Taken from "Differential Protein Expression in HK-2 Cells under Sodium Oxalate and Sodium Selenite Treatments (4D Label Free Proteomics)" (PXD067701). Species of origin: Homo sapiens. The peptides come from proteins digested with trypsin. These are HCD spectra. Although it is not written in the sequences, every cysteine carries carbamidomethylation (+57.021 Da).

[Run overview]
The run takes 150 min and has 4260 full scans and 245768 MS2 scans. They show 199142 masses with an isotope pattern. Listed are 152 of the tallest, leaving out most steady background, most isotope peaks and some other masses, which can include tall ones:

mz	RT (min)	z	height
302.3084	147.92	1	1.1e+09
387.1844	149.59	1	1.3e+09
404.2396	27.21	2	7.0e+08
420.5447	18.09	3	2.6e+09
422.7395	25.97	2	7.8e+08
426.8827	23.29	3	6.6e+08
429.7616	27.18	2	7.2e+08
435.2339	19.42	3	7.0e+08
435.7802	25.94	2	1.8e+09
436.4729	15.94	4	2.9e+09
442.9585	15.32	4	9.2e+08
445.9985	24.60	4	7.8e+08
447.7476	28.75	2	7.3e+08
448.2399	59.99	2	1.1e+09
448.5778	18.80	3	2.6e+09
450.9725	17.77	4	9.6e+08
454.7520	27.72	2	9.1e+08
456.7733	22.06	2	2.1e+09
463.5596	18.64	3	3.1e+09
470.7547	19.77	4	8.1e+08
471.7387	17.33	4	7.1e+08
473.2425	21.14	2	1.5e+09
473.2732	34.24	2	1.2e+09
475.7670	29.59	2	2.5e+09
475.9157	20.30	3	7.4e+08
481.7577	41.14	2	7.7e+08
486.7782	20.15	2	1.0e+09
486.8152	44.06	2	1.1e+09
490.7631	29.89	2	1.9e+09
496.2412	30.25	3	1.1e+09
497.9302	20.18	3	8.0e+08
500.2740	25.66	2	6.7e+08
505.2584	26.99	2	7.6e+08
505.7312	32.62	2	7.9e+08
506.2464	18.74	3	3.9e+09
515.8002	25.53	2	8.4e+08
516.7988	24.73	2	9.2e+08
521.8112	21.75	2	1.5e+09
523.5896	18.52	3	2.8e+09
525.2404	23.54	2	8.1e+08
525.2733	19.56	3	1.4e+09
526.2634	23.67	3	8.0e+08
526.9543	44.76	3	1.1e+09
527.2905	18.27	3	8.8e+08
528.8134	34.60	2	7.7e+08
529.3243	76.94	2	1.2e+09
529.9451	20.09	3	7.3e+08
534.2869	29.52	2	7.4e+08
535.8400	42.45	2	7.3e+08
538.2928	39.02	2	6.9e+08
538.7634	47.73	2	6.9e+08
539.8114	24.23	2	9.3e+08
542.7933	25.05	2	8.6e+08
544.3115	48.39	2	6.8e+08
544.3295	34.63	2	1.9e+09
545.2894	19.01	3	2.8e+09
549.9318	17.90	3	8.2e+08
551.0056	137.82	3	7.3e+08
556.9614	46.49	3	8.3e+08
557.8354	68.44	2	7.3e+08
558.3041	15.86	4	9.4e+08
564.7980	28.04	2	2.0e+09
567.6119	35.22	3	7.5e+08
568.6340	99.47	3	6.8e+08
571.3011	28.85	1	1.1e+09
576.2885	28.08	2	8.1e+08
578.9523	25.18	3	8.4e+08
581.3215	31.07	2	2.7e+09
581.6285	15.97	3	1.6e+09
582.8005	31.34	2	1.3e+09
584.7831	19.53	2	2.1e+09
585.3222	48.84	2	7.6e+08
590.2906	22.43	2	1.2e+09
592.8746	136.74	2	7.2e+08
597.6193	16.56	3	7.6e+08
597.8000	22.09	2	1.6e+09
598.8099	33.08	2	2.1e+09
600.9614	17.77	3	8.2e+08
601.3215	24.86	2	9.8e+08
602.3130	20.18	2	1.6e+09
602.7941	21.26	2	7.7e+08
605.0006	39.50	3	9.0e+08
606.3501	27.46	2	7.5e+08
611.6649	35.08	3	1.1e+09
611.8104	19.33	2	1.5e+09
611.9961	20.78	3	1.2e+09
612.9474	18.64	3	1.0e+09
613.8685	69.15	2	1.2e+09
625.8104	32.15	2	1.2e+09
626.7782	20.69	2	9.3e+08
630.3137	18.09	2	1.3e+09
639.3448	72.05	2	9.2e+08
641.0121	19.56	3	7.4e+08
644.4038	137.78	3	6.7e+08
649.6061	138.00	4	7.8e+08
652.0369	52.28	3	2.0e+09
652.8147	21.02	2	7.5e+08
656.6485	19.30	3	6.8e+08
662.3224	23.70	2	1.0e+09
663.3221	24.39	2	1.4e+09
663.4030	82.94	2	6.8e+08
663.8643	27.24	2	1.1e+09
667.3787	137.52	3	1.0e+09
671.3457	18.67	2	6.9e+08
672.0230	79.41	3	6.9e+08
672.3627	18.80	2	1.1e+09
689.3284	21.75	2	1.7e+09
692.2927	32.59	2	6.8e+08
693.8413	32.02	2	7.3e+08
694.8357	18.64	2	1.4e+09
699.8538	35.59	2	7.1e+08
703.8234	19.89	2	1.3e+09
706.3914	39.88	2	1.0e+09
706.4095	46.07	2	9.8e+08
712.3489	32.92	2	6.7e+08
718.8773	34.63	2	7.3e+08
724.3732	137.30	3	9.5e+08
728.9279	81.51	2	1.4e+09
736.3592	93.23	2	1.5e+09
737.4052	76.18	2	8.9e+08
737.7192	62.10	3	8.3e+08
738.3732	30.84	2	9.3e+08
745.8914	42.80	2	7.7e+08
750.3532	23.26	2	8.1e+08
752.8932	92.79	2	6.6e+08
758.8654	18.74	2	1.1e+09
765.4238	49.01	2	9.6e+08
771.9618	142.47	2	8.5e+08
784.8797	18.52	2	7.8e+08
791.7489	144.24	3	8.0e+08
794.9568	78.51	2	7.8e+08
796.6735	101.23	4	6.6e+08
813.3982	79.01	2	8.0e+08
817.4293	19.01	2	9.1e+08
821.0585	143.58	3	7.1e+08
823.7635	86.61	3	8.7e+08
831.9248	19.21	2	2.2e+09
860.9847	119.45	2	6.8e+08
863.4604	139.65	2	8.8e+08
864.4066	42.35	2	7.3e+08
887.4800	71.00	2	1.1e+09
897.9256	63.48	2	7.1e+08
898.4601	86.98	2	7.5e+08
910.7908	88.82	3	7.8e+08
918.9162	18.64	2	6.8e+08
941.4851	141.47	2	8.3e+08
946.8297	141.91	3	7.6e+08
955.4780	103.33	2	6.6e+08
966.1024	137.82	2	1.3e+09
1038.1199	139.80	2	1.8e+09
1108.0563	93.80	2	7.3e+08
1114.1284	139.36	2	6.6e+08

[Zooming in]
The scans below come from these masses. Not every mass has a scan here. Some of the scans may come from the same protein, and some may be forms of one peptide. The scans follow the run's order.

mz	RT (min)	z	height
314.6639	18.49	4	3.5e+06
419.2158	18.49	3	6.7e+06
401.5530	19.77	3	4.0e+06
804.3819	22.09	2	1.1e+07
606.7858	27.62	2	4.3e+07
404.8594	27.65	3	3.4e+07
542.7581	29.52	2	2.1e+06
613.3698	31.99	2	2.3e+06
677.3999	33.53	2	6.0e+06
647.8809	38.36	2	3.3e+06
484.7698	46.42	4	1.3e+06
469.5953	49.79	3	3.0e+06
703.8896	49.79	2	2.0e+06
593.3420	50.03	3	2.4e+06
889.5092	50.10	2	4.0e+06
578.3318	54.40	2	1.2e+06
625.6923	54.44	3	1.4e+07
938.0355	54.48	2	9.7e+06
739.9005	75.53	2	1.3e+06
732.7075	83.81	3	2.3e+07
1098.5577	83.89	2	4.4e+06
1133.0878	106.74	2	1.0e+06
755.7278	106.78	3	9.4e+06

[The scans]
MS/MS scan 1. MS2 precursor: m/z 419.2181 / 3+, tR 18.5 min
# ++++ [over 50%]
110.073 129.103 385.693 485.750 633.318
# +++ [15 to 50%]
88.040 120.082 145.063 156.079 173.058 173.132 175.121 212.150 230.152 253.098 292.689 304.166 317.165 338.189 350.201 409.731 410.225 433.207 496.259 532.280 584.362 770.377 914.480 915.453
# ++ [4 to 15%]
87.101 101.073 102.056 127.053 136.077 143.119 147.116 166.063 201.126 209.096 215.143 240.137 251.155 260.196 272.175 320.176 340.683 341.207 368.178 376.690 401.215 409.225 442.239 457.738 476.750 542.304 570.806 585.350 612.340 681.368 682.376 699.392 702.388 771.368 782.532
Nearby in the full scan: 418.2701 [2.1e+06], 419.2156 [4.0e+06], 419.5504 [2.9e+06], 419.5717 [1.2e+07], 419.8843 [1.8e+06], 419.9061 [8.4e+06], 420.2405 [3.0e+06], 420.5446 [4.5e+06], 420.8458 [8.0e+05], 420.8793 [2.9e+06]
Peaks accounted for:
175.12	y1
409.23	y3
496.26	y4
633.32	y5
317.17	y5++
770.38	y6
385.69	y6++
442.24	y7++
485.75	y8++
570.81	y10++
173.06	b2
376.69	y6-H2O++
476.75	y8-H2O++
88.04	a1
145.06	a2
320.18	internal-SIH-H2O
338.19	internal-SIH
110.07	imm. H
120.08	imm. F
Putative peptide: DGLSIHHSFSR
Probability correct: 0.99
Also possible: none

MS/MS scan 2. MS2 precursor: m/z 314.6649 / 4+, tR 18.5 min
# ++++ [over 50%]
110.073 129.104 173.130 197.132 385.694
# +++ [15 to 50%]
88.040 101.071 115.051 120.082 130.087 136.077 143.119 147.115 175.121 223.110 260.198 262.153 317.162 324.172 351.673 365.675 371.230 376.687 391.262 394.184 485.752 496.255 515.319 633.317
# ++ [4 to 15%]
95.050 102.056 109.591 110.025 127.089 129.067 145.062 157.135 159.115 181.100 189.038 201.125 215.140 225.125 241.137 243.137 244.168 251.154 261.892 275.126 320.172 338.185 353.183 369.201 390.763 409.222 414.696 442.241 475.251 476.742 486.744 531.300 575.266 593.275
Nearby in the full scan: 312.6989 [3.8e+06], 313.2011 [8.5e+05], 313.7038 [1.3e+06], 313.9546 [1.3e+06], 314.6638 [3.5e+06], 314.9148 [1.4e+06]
Same neutral mass as scan 1, in a different charge state and at about the same time. Recurring here: that scan's y1, y3, y4, y5, y5++, y6++, y7++ and y8++.
Peaks accounted for:
175.12	y1
262.15	y2
409.22	y3
496.26	y4
633.32	y5
317.16	y5++
385.69	y6++
442.24	y7++
485.75	y8++
324.17	y8+++
376.69	y6-H2O++
476.74	y8-H2O++
88.04	a1
145.06	a2
338.19	internal-SIH
371.23	internal-GLSI
110.07	imm. H
120.08	imm. F
Putative peptide: DGLSIHHSFSR
Probability correct: 0.99
Also possible: none

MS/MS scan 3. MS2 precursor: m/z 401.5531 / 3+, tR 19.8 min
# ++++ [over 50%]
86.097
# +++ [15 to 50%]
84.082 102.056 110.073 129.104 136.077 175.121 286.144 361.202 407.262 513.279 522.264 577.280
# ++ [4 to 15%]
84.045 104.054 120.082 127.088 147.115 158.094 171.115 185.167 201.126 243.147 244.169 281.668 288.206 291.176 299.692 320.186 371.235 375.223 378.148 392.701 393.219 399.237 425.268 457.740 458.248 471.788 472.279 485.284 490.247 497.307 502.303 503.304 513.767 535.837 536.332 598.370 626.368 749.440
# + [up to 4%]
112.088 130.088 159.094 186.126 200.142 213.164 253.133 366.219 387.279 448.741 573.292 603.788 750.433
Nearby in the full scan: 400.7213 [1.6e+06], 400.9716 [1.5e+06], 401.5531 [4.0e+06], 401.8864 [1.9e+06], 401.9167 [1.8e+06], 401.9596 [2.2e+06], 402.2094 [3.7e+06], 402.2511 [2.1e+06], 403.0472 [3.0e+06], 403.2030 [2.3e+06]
Peaks accounted for:
175.12	y1
361.20	y2
490.25	y3
577.28	y4
399.24	b3
513.28	b4
626.37	b5
158.09	y1-NH3
127.09	b2-NH3++
598.37	a5
84.05	imm. E-H2O
86.10	imm. L/I
102.06	imm. E
112.09	imm. R-NH3
159.09	imm. W
Putative peptide: IRENISEWR
Probability correct: 0.99
Also possible: none

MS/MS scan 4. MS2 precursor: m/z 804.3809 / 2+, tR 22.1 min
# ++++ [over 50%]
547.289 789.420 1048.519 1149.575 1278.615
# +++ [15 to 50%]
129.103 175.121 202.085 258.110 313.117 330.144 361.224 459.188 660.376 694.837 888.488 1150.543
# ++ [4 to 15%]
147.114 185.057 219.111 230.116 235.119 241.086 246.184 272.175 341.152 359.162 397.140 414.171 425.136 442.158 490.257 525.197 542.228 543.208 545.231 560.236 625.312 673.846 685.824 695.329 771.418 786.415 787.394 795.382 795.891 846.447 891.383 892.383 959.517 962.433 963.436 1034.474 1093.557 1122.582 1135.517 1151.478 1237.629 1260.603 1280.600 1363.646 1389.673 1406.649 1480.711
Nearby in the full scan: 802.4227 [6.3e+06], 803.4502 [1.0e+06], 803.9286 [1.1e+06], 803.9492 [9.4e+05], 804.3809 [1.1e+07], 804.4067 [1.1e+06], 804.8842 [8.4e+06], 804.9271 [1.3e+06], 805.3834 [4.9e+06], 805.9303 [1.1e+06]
Peaks accounted for:
175.12	y1
361.22	y3
547.29	y5
660.38	y6
789.42	y7
888.49	y8
1048.52	y9
1149.58	y10
1278.62	y11
202.09	b2
330.14	b3
459.19	b4
560.24	b5
1260.60	y11-H2O
694.84	y12-H2O++
695.33	y12-NH3++
185.06	b2-NH3
313.12	b3-NH3
442.16	b4-NH3
542.23	b5-H2O
543.21	b5-NH3
795.38	precursor-H2O++
230.12	internal-QE-CO
258.11	internal-QE
341.15	internal-QET-H2O
359.16	internal-QET
Putative peptide: SNQETCVEIGESVR
Probability correct: 0.99
Also possible: none

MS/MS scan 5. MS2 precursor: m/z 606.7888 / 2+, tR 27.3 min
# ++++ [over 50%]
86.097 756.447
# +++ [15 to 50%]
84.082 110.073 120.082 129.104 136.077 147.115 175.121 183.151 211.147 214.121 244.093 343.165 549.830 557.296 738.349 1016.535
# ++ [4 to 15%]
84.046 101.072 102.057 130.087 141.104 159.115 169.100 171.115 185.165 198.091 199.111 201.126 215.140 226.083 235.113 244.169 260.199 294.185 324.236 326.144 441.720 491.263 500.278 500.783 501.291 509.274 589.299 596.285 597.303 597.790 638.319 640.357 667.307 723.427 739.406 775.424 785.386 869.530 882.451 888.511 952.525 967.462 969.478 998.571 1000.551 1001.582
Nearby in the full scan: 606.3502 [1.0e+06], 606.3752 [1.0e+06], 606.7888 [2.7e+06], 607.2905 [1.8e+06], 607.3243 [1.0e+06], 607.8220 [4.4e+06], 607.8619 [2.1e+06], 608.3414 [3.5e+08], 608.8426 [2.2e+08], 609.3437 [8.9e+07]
Peaks accounted for:
147.12	y1
294.19	y2
509.27	y5
638.32	y6
785.39	y7
882.45	y8
441.72	y8++
969.48	y9
244.09	b2
129.10	y1-H2O
130.09	y1-NH3
491.26	y5-H2O
226.08	b2-H2O
101.07	a1
597.79	precursor-H2O++
84.05	imm. E-H2O
84.08	imm. K-NH3
102.06	imm. E
120.08	imm. F
Putative peptide: QDSPFEGGTFK
Probability correct: 0.99
Also possible: none

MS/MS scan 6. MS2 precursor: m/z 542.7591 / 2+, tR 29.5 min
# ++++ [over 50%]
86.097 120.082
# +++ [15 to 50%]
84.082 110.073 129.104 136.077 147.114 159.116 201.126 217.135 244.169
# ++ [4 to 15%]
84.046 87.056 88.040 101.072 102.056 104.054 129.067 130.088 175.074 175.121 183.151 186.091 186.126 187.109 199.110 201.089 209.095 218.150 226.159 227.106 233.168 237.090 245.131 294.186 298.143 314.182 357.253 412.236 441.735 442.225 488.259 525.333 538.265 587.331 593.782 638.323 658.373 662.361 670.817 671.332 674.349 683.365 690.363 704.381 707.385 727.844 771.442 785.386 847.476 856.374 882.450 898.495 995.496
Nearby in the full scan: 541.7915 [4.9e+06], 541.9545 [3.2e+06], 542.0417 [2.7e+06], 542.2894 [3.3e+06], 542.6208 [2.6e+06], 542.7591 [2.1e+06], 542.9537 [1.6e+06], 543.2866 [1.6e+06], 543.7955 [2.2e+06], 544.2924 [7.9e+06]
Against scan 5, this peptide measures about 128.06 Da lighter. Shared peaks include scan 5's y1, y2, y6, y7 and y8.
Peaks accounted for:
147.11	y1
294.19	y2
638.32	y6
785.39	y7
882.45	y8
441.74	y8++
129.10	y1-H2O
130.09	y1-NH3
88.04	a1
175.07	a2
84.05	imm. E-H2O
84.08	imm. K-NH3
102.06	imm. E
120.08	imm. F
Putative peptide: DSPFEGGTFK
Probability correct: 0.99
Also possible: none

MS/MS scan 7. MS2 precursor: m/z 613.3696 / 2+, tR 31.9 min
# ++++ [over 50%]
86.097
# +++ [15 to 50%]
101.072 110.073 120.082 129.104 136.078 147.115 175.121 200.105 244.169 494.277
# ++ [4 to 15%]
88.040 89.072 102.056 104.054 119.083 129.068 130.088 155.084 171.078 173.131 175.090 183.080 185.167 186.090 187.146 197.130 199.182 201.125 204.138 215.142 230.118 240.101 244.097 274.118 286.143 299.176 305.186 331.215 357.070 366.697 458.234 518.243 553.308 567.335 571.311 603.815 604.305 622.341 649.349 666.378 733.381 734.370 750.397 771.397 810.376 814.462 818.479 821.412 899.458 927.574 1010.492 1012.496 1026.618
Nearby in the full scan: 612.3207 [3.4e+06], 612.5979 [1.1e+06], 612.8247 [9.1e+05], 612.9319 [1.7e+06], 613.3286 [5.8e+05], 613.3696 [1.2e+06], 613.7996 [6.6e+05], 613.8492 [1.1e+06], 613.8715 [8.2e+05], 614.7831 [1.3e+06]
Peaks accounted for:
147.12	y1
244.17	y2
814.46	y7
927.57	y8
1026.62	y9
200.11	b2
299.18	b3
129.10	y1-H2O
130.09	y1-NH3
183.08	b2-NH3
86.10	imm. L/I
101.07	imm. Q
102.06	imm. E
Putative peptide: AQVIQETIVPK
Probability correct: 0.99
Also possible: none

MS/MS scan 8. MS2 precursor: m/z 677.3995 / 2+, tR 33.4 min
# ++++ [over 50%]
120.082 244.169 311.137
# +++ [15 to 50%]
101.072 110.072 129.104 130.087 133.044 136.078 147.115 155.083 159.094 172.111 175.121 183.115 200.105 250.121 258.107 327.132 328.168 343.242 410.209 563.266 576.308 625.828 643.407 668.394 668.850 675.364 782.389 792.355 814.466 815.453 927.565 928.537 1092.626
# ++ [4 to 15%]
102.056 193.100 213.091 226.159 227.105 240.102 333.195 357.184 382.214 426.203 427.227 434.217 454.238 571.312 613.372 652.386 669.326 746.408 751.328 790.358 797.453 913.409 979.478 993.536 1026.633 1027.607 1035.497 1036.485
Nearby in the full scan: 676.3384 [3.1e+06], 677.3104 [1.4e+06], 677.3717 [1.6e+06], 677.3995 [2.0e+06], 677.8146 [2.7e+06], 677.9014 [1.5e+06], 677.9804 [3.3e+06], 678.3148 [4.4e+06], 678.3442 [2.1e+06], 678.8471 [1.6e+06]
Against scan 7, the neutral mass is about 128.06 Da heavier. Recurring here: that scan's y1, y2, y8 and y9. Moved by the same mass: scan 7's b2 to 328.17 (b3 here).
Peaks accounted for:
147.12	y1
244.17	y2
343.24	y3
927.57	y8
1026.63	y9
613.37	y11++
200.11	b2
328.17	b3
129.10	y1-H2O
130.09	y1-NH3
226.16	y2-H2O
797.45	y7-NH3
311.14	b3-NH3
410.21	b4-NH3
1092.63	b10-H2O
101.07	a1
172.11	a2
668.39	precursor-H2O++
102.06	imm. E
Putative peptide: QAQVIQETIVPK
Probability correct: 0.99
Also possible: none

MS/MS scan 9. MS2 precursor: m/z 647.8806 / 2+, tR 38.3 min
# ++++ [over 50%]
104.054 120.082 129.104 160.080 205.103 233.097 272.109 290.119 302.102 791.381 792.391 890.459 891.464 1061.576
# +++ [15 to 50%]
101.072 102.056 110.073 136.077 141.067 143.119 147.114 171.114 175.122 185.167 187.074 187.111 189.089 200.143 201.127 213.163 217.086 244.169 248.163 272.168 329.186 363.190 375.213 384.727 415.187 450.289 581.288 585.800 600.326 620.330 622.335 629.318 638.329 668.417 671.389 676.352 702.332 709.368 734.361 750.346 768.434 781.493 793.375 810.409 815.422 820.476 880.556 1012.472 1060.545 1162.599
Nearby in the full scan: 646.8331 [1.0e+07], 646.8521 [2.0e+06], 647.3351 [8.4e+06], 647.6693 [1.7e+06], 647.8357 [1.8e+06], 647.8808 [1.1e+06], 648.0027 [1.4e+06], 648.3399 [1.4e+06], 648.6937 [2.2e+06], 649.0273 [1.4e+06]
Peaks accounted for:
147.11	y1
668.42	y6
187.07	b2
302.10	b3
415.19	b4
129.10	y1-H2O
102.06	imm. E
110.07	imm. H
Putative peptide: GEDIVITAHVLK
Probability correct: 0.80
Also possible: none

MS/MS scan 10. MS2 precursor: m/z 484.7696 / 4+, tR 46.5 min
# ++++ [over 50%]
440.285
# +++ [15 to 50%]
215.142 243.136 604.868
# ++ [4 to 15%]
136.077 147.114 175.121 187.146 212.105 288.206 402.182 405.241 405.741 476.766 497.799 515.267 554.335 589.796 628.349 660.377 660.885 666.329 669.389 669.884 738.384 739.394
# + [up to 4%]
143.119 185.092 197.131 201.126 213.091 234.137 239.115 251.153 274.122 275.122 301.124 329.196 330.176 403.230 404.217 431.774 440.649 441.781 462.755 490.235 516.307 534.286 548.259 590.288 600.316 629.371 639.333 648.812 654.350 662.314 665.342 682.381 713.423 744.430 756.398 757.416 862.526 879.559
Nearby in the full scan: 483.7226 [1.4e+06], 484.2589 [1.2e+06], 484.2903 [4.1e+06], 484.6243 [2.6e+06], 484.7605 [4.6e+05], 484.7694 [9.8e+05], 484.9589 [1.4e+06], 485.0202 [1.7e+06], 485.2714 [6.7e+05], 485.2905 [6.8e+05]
Peaks accounted for:
147.11	y1
404.22	y4
654.35	y6
476.77	y10++
534.29	y11++
239.12	b2
402.18	b3
515.27	b4
628.35	b5
589.80	y12-NH3++
136.08	imm. Y
Putative peptide: THYILIQDGGALHIGAEK
Probability correct: 0.90
Also possible: none

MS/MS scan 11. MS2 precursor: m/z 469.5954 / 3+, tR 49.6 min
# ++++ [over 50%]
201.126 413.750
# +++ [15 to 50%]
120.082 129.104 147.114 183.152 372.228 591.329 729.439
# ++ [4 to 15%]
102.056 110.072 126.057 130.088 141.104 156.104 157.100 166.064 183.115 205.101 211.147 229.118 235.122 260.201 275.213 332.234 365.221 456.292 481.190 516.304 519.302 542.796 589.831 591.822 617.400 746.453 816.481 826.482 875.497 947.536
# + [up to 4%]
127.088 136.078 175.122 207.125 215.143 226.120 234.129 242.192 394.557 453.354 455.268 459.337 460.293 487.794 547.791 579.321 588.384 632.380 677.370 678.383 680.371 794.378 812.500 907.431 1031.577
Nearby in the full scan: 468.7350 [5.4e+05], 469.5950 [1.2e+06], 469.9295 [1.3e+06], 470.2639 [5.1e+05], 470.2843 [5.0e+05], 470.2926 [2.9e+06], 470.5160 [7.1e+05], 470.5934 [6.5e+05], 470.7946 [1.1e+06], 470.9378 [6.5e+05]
Peaks accounted for:
147.11	y1
275.21	y2
332.23	y3
617.40	y6
746.45	y7
875.50	y8
487.79	y9++
1031.58	y10
516.30	y10++
589.83	y11++
229.12	b2
129.10	y1-H2O
130.09	y1-NH3
365.22	y7-NH3++
201.13	a2
102.06	imm. E
120.08	imm. F
Putative peptide: DIFGVEETAIGKK
Probability correct: 0.99
Also possible: none

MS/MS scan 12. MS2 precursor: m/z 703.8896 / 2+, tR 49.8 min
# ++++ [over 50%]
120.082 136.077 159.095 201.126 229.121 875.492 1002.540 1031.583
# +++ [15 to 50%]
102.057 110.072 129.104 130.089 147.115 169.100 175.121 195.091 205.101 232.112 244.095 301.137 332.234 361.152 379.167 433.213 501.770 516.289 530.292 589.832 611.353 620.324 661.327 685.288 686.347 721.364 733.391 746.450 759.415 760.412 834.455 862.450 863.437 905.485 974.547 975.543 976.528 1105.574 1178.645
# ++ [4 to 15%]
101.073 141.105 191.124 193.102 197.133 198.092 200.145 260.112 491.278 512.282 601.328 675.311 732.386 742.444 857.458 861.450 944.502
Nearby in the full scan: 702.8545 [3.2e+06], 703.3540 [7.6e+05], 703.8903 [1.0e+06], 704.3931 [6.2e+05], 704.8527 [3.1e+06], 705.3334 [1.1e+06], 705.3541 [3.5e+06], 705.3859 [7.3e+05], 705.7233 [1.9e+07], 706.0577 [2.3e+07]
The same neutral mass as scan 11, in a different charge state and at about the same time. Recurring here: that scan's b2, y1, y3, y7, y8, y10 and y11++.
Peaks accounted for:
147.12	y1
332.23	y3
746.45	y7
875.49	y8
1031.58	y10
516.29	y10++
1178.65	y11
589.83	y11++
229.12	b2
433.21	b4
661.33	b6
129.10	y1-H2O
130.09	y1-NH3
201.13	a2
102.06	imm. E
120.08	imm. F
Putative peptide: DIFGVEETAIGKK
Probability correct: 0.99
Also possible: none

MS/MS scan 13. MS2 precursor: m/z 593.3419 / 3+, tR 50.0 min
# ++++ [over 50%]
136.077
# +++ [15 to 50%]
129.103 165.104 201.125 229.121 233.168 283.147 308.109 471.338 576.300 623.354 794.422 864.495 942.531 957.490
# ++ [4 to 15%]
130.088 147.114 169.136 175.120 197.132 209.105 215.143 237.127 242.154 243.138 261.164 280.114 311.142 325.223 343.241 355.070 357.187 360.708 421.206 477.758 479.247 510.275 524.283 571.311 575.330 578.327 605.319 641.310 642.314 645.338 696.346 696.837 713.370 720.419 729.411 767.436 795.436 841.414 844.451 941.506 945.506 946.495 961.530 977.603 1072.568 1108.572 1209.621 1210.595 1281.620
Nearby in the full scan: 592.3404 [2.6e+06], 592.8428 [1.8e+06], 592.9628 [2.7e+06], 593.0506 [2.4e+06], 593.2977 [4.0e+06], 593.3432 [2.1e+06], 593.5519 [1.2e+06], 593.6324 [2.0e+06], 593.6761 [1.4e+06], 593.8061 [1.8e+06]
Peaks accounted for:
147.11	y1
571.31	y5
767.44	y7
864.50	y8
961.53	y9
578.33	y11++
524.28	b6
623.35	b7
720.42	b8
129.10	y1-H2O
130.09	y1-NH3
229.12	y4-NH3++
Putative peptide: AGPVQAVPPPPPVPTEPK
Probability correct: 0.90
Also possible: none

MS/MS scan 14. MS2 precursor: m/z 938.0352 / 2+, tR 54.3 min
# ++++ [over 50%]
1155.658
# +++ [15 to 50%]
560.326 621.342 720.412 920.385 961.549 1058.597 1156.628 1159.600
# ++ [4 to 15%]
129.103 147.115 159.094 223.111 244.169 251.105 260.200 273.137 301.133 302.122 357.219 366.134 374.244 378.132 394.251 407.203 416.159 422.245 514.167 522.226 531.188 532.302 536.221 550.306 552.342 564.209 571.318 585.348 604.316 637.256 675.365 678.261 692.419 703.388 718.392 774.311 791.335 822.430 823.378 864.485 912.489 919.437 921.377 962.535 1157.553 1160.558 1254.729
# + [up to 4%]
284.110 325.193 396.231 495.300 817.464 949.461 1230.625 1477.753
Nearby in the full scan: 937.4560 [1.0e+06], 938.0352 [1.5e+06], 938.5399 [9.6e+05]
Compared with scan 13, the neutral mass is about 97.05 Da heavier. The peaks in common include that scan's y1, y5, y8 and y9. Shifted by that mass: that scan's b6 to 621.34 (b7 here), b7 to 720.41 (b8 here), b8 to 817.46 (b9 here).
Peaks accounted for:
147.12	y1
244.17	y2
571.32	y5
864.49	y8
961.55	y9
1058.60	y10
1155.66	y11
1254.73	y12
422.25	b5
550.31	b6
621.34	b7
720.41	b8
817.46	b9
129.10	y1-H2O
532.30	b6-H2O
604.32	b7-NH3
703.39	b8-NH3
394.25	a5
692.42	a8
325.19	internal-PVQ
396.23	internal-PVQA
495.30	internal-PVQAV
585.35	internal-PPPPPV
Putative peptide: PAGPVQAVPPPPPVPTEPK
Probability correct: 0.99
Also possible: none

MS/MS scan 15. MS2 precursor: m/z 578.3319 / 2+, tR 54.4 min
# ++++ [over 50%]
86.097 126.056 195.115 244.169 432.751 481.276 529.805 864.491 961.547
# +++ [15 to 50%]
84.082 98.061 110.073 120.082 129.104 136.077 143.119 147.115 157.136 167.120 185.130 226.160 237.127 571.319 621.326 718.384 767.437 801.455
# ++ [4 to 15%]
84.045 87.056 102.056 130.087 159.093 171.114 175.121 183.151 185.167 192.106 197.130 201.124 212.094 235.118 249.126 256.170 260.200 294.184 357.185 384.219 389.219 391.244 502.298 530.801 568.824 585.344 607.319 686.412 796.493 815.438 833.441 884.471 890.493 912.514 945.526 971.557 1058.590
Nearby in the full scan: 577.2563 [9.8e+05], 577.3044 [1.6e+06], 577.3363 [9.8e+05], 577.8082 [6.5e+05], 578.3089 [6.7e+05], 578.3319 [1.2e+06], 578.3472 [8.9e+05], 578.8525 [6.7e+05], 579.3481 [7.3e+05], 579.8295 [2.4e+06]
Compared with scan 13, this peptide measures about 622.35 Da lighter. Recurring here: scan 13's y1, y5, y7, y8 and y9.
Peaks accounted for:
147.12	y1
244.17	y2
571.32	y5
767.44	y7
384.22	y7++
864.49	y8
432.75	y8++
961.55	y9
481.28	y9++
1058.59	y10
529.81	y10++
195.12	b2
389.22	b4
585.34	b6
129.10	y1-H2O
130.09	y1-NH3
226.16	y2-H2O
167.12	a2
197.13	internal-PV
294.18	internal-PPV
84.05	imm. E-H2O
84.08	imm. K-NH3
102.06	imm. E
Putative peptide: PPPPPVPTEPK
Probability correct: 0.99
Also possible: none

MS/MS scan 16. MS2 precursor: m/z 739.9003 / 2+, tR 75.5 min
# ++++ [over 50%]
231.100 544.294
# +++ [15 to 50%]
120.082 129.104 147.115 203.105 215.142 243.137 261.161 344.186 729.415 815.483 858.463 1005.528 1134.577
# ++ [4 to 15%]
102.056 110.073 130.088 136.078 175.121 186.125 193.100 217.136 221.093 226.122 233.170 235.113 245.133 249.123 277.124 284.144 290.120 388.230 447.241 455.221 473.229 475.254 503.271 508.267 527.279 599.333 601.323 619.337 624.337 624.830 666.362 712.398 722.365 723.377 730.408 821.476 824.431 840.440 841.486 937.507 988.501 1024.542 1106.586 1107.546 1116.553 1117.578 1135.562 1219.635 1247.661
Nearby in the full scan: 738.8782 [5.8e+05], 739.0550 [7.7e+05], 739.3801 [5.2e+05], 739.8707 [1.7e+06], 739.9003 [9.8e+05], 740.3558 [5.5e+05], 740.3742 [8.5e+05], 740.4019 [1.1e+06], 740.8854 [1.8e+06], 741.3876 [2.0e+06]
Peaks accounted for:
147.12	y1
619.34	y5
815.48	y7
1106.59	y9
666.36	y11++
245.13	b2
129.10	y1-H2O
130.09	y1-NH3
217.14	a2
102.06	imm. E
120.08	imm. F
136.08	imm. Y
Putative peptide: FPQYQPVVMLEK
Probability correct: 0.75
Also possible: none

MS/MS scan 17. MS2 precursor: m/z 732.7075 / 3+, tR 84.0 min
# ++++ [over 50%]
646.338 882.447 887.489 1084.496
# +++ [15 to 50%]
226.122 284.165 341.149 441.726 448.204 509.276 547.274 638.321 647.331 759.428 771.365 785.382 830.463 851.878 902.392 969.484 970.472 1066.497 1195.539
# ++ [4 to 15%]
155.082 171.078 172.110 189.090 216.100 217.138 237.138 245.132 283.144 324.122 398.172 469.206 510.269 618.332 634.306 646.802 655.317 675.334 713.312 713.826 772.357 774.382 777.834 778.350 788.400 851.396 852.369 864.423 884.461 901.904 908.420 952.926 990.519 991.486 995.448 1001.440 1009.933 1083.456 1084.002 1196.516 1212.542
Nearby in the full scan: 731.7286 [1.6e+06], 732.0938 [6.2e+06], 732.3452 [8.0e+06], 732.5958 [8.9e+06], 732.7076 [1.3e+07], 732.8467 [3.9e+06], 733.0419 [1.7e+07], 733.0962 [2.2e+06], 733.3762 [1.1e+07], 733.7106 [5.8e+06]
Against scan 5, this peptide measures about 983.54 Da heavier. The peaks in common include scan 5's y5, y6, y7, y8, y8++ and y9.
Peaks accounted for:
509.28	y5
638.32	y6
785.38	y7
882.45	y8
441.73	y8++
969.48	y9
1084.50	y10
655.32	y12++
448.20	b3
547.27	b4
646.34	b5
759.43	b6
830.46	b7
887.49	b8
864.42	y8-H2O
1066.50	y10-H2O
1195.54	y11-NH3
646.80	y12-NH3++
283.14	a2
155.08	internal-GP
216.10	internal-GGT
217.14	internal-PF-CO
226.12	internal-PQ
237.14	internal-HV
245.13	internal-PF
341.15	internal-PQD
398.17	internal-GPQD
Putative peptide: YFHVVIAGPQDSPFEGGTFK
Probability correct: 0.99
Also possible: none

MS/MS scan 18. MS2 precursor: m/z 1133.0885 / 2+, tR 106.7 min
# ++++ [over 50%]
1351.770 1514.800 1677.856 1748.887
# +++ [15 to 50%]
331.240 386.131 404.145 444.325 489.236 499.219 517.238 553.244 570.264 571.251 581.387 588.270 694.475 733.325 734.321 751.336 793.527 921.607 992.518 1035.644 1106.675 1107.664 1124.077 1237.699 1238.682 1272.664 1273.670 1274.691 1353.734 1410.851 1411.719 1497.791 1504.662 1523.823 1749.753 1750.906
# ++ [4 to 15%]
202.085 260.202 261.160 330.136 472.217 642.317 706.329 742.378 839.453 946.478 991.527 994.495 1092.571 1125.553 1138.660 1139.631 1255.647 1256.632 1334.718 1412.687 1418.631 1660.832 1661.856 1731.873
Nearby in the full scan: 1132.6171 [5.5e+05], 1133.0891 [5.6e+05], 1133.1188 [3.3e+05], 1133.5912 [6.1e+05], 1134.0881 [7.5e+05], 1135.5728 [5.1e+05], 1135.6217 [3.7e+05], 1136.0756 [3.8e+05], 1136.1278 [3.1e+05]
Peaks accounted for:
260.20	y2
331.24	y3
444.33	y4
581.39	y5
694.48	y6
793.53	y7
921.61	y9
1035.64	y10
1106.68	y11
1237.70	y12
1351.77	y13
1514.80	y14
1677.86	y15
839.45	y15++
1748.89	y16
404.15	b4
517.24	b5
588.27	b6
751.34	b7
1334.72	y13-NH3
1497.79	y14-NH3
1660.83	y15-NH3
1731.87	y16-NH3
386.13	b4-H2O
499.22	b5-H2O
570.26	b6-H2O
571.25	b6-NH3
733.33	b7-H2O
734.32	b7-NH3
994.50	b19-H2O++
489.24	a5
1124.08	precursor-H2O++
202.09	internal-SN
Putative peptide: DSNSLAYYNMANGAVIHLALK
Probability correct: 0.99
Also possible: none

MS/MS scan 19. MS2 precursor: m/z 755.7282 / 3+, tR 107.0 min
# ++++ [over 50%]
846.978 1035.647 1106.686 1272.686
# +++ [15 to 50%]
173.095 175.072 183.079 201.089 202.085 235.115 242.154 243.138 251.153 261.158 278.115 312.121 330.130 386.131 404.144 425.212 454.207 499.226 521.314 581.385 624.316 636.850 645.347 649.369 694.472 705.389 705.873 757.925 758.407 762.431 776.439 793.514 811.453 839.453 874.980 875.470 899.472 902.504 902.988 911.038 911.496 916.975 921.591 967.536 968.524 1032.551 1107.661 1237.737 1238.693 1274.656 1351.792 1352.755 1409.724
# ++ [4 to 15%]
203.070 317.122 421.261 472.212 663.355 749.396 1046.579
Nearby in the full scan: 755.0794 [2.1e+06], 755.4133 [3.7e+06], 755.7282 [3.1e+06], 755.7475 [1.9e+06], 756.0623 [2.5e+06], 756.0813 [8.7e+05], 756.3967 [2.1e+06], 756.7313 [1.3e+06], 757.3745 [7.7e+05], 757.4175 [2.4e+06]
Same neutral mass as scan 18, at another charge and at about the same time. Shared peaks include scan 18's b4, y5, y6, y9, y10, y11, y13 and y15++.
Peaks accounted for:
581.39	y5
694.47	y6
921.59	y9
1035.65	y10
1106.69	y11
1237.74	y12
1351.79	y13
757.93	y14++
839.45	y15++
874.98	y16++
203.07	b2
404.14	b4
749.40	y14-NH3++
386.13	b4-H2O
499.23	b5-H2O
175.07	a2
421.26	internal-AVIH
Putative peptide: DSNSLAYYNMANGAVIHLALK
Probability correct: 0.99
Also possible: none

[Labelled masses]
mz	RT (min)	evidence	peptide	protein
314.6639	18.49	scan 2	DGLSIHHSFSR	CEMIP2
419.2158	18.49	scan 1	DGLSIHHSFSR	CEMIP2
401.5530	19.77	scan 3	IRENISEWR	PRPS1
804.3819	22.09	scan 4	SNQETCVEIGESVR	PRPS1
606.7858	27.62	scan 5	QDSPFEGGTFK	UBE2N
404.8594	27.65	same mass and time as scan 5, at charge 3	QDSPFEGGTFK	UBE2N
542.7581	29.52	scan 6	DSPFEGGTFK	UBE2N (or a close relative)
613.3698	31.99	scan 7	AQVIQETIVPK	SF3A1
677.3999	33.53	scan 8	QAQVIQETIVPK	SF3A1
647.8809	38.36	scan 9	GEDIVITAHVLK (uncertain)	ACOT13, if the peptide is right
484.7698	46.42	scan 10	THYILIQDGGALHIGAEK	CEMIP2
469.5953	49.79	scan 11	DIFGVEETAIGKK	SF3A1
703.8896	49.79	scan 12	DIFGVEETAIGKK	SF3A1
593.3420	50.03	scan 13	AGPVQAVPPPPPVPTEPK	SF3A1
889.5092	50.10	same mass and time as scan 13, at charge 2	AGPVQAVPPPPPVPTEPK	SF3A1
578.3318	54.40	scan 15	PPPPPVPTEPK	SF3A1
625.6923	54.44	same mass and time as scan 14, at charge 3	PAGPVQAVPPPPPVPTEPK	SF3A1
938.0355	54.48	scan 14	PAGPVQAVPPPPPVPTEPK	SF3A1
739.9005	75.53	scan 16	FPQYQPVVMLEK (uncertain)	CEMIP2, if the peptide is right
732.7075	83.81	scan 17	YFHVVIAGPQDSPFEGGTFK	UBE2N
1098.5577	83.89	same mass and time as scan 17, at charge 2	YFHVVIAGPQDSPFEGGTFK	UBE2N
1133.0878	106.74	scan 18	DSNSLAYYNMANGAVIHLALK	SF3A1
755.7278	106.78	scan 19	DSNSLAYYNMANGAVIHLALK	SF3A1

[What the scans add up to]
- Scans 1, 2 and 10: 2 peptides of Cell surface hyaluronidase CEMIP2 (CEMIP2, Q9UHN6). These scans cover residues 176-193 and 570-580 of its 1383 residues. Scan 16 may belong here too.
- Scans 3 and 4: 2 peptides of Ribose-phosphate pyrophosphokinase 1 (PRPS1, P60891). These scans cover residues 36-49 and 155-163 of its 318 residues.
- Scans 5, 6 and 17: 3 peptides of Ubiquitin-conjugating enzyme E2 N (UBE2N, P61088). These scans cover residues 34-53 of its 152 residues. 1 of the peptides could also come from a close relative.
- Scans 7, 8, 11, 12, 13, 14, 15, 18 and 19: 7 peptides of Splicing factor 3A subunit 1 (SF3A1, Q15459). These scans cover residues 2-20, 133-144, 475-487 and 766-786 of its 793 residues.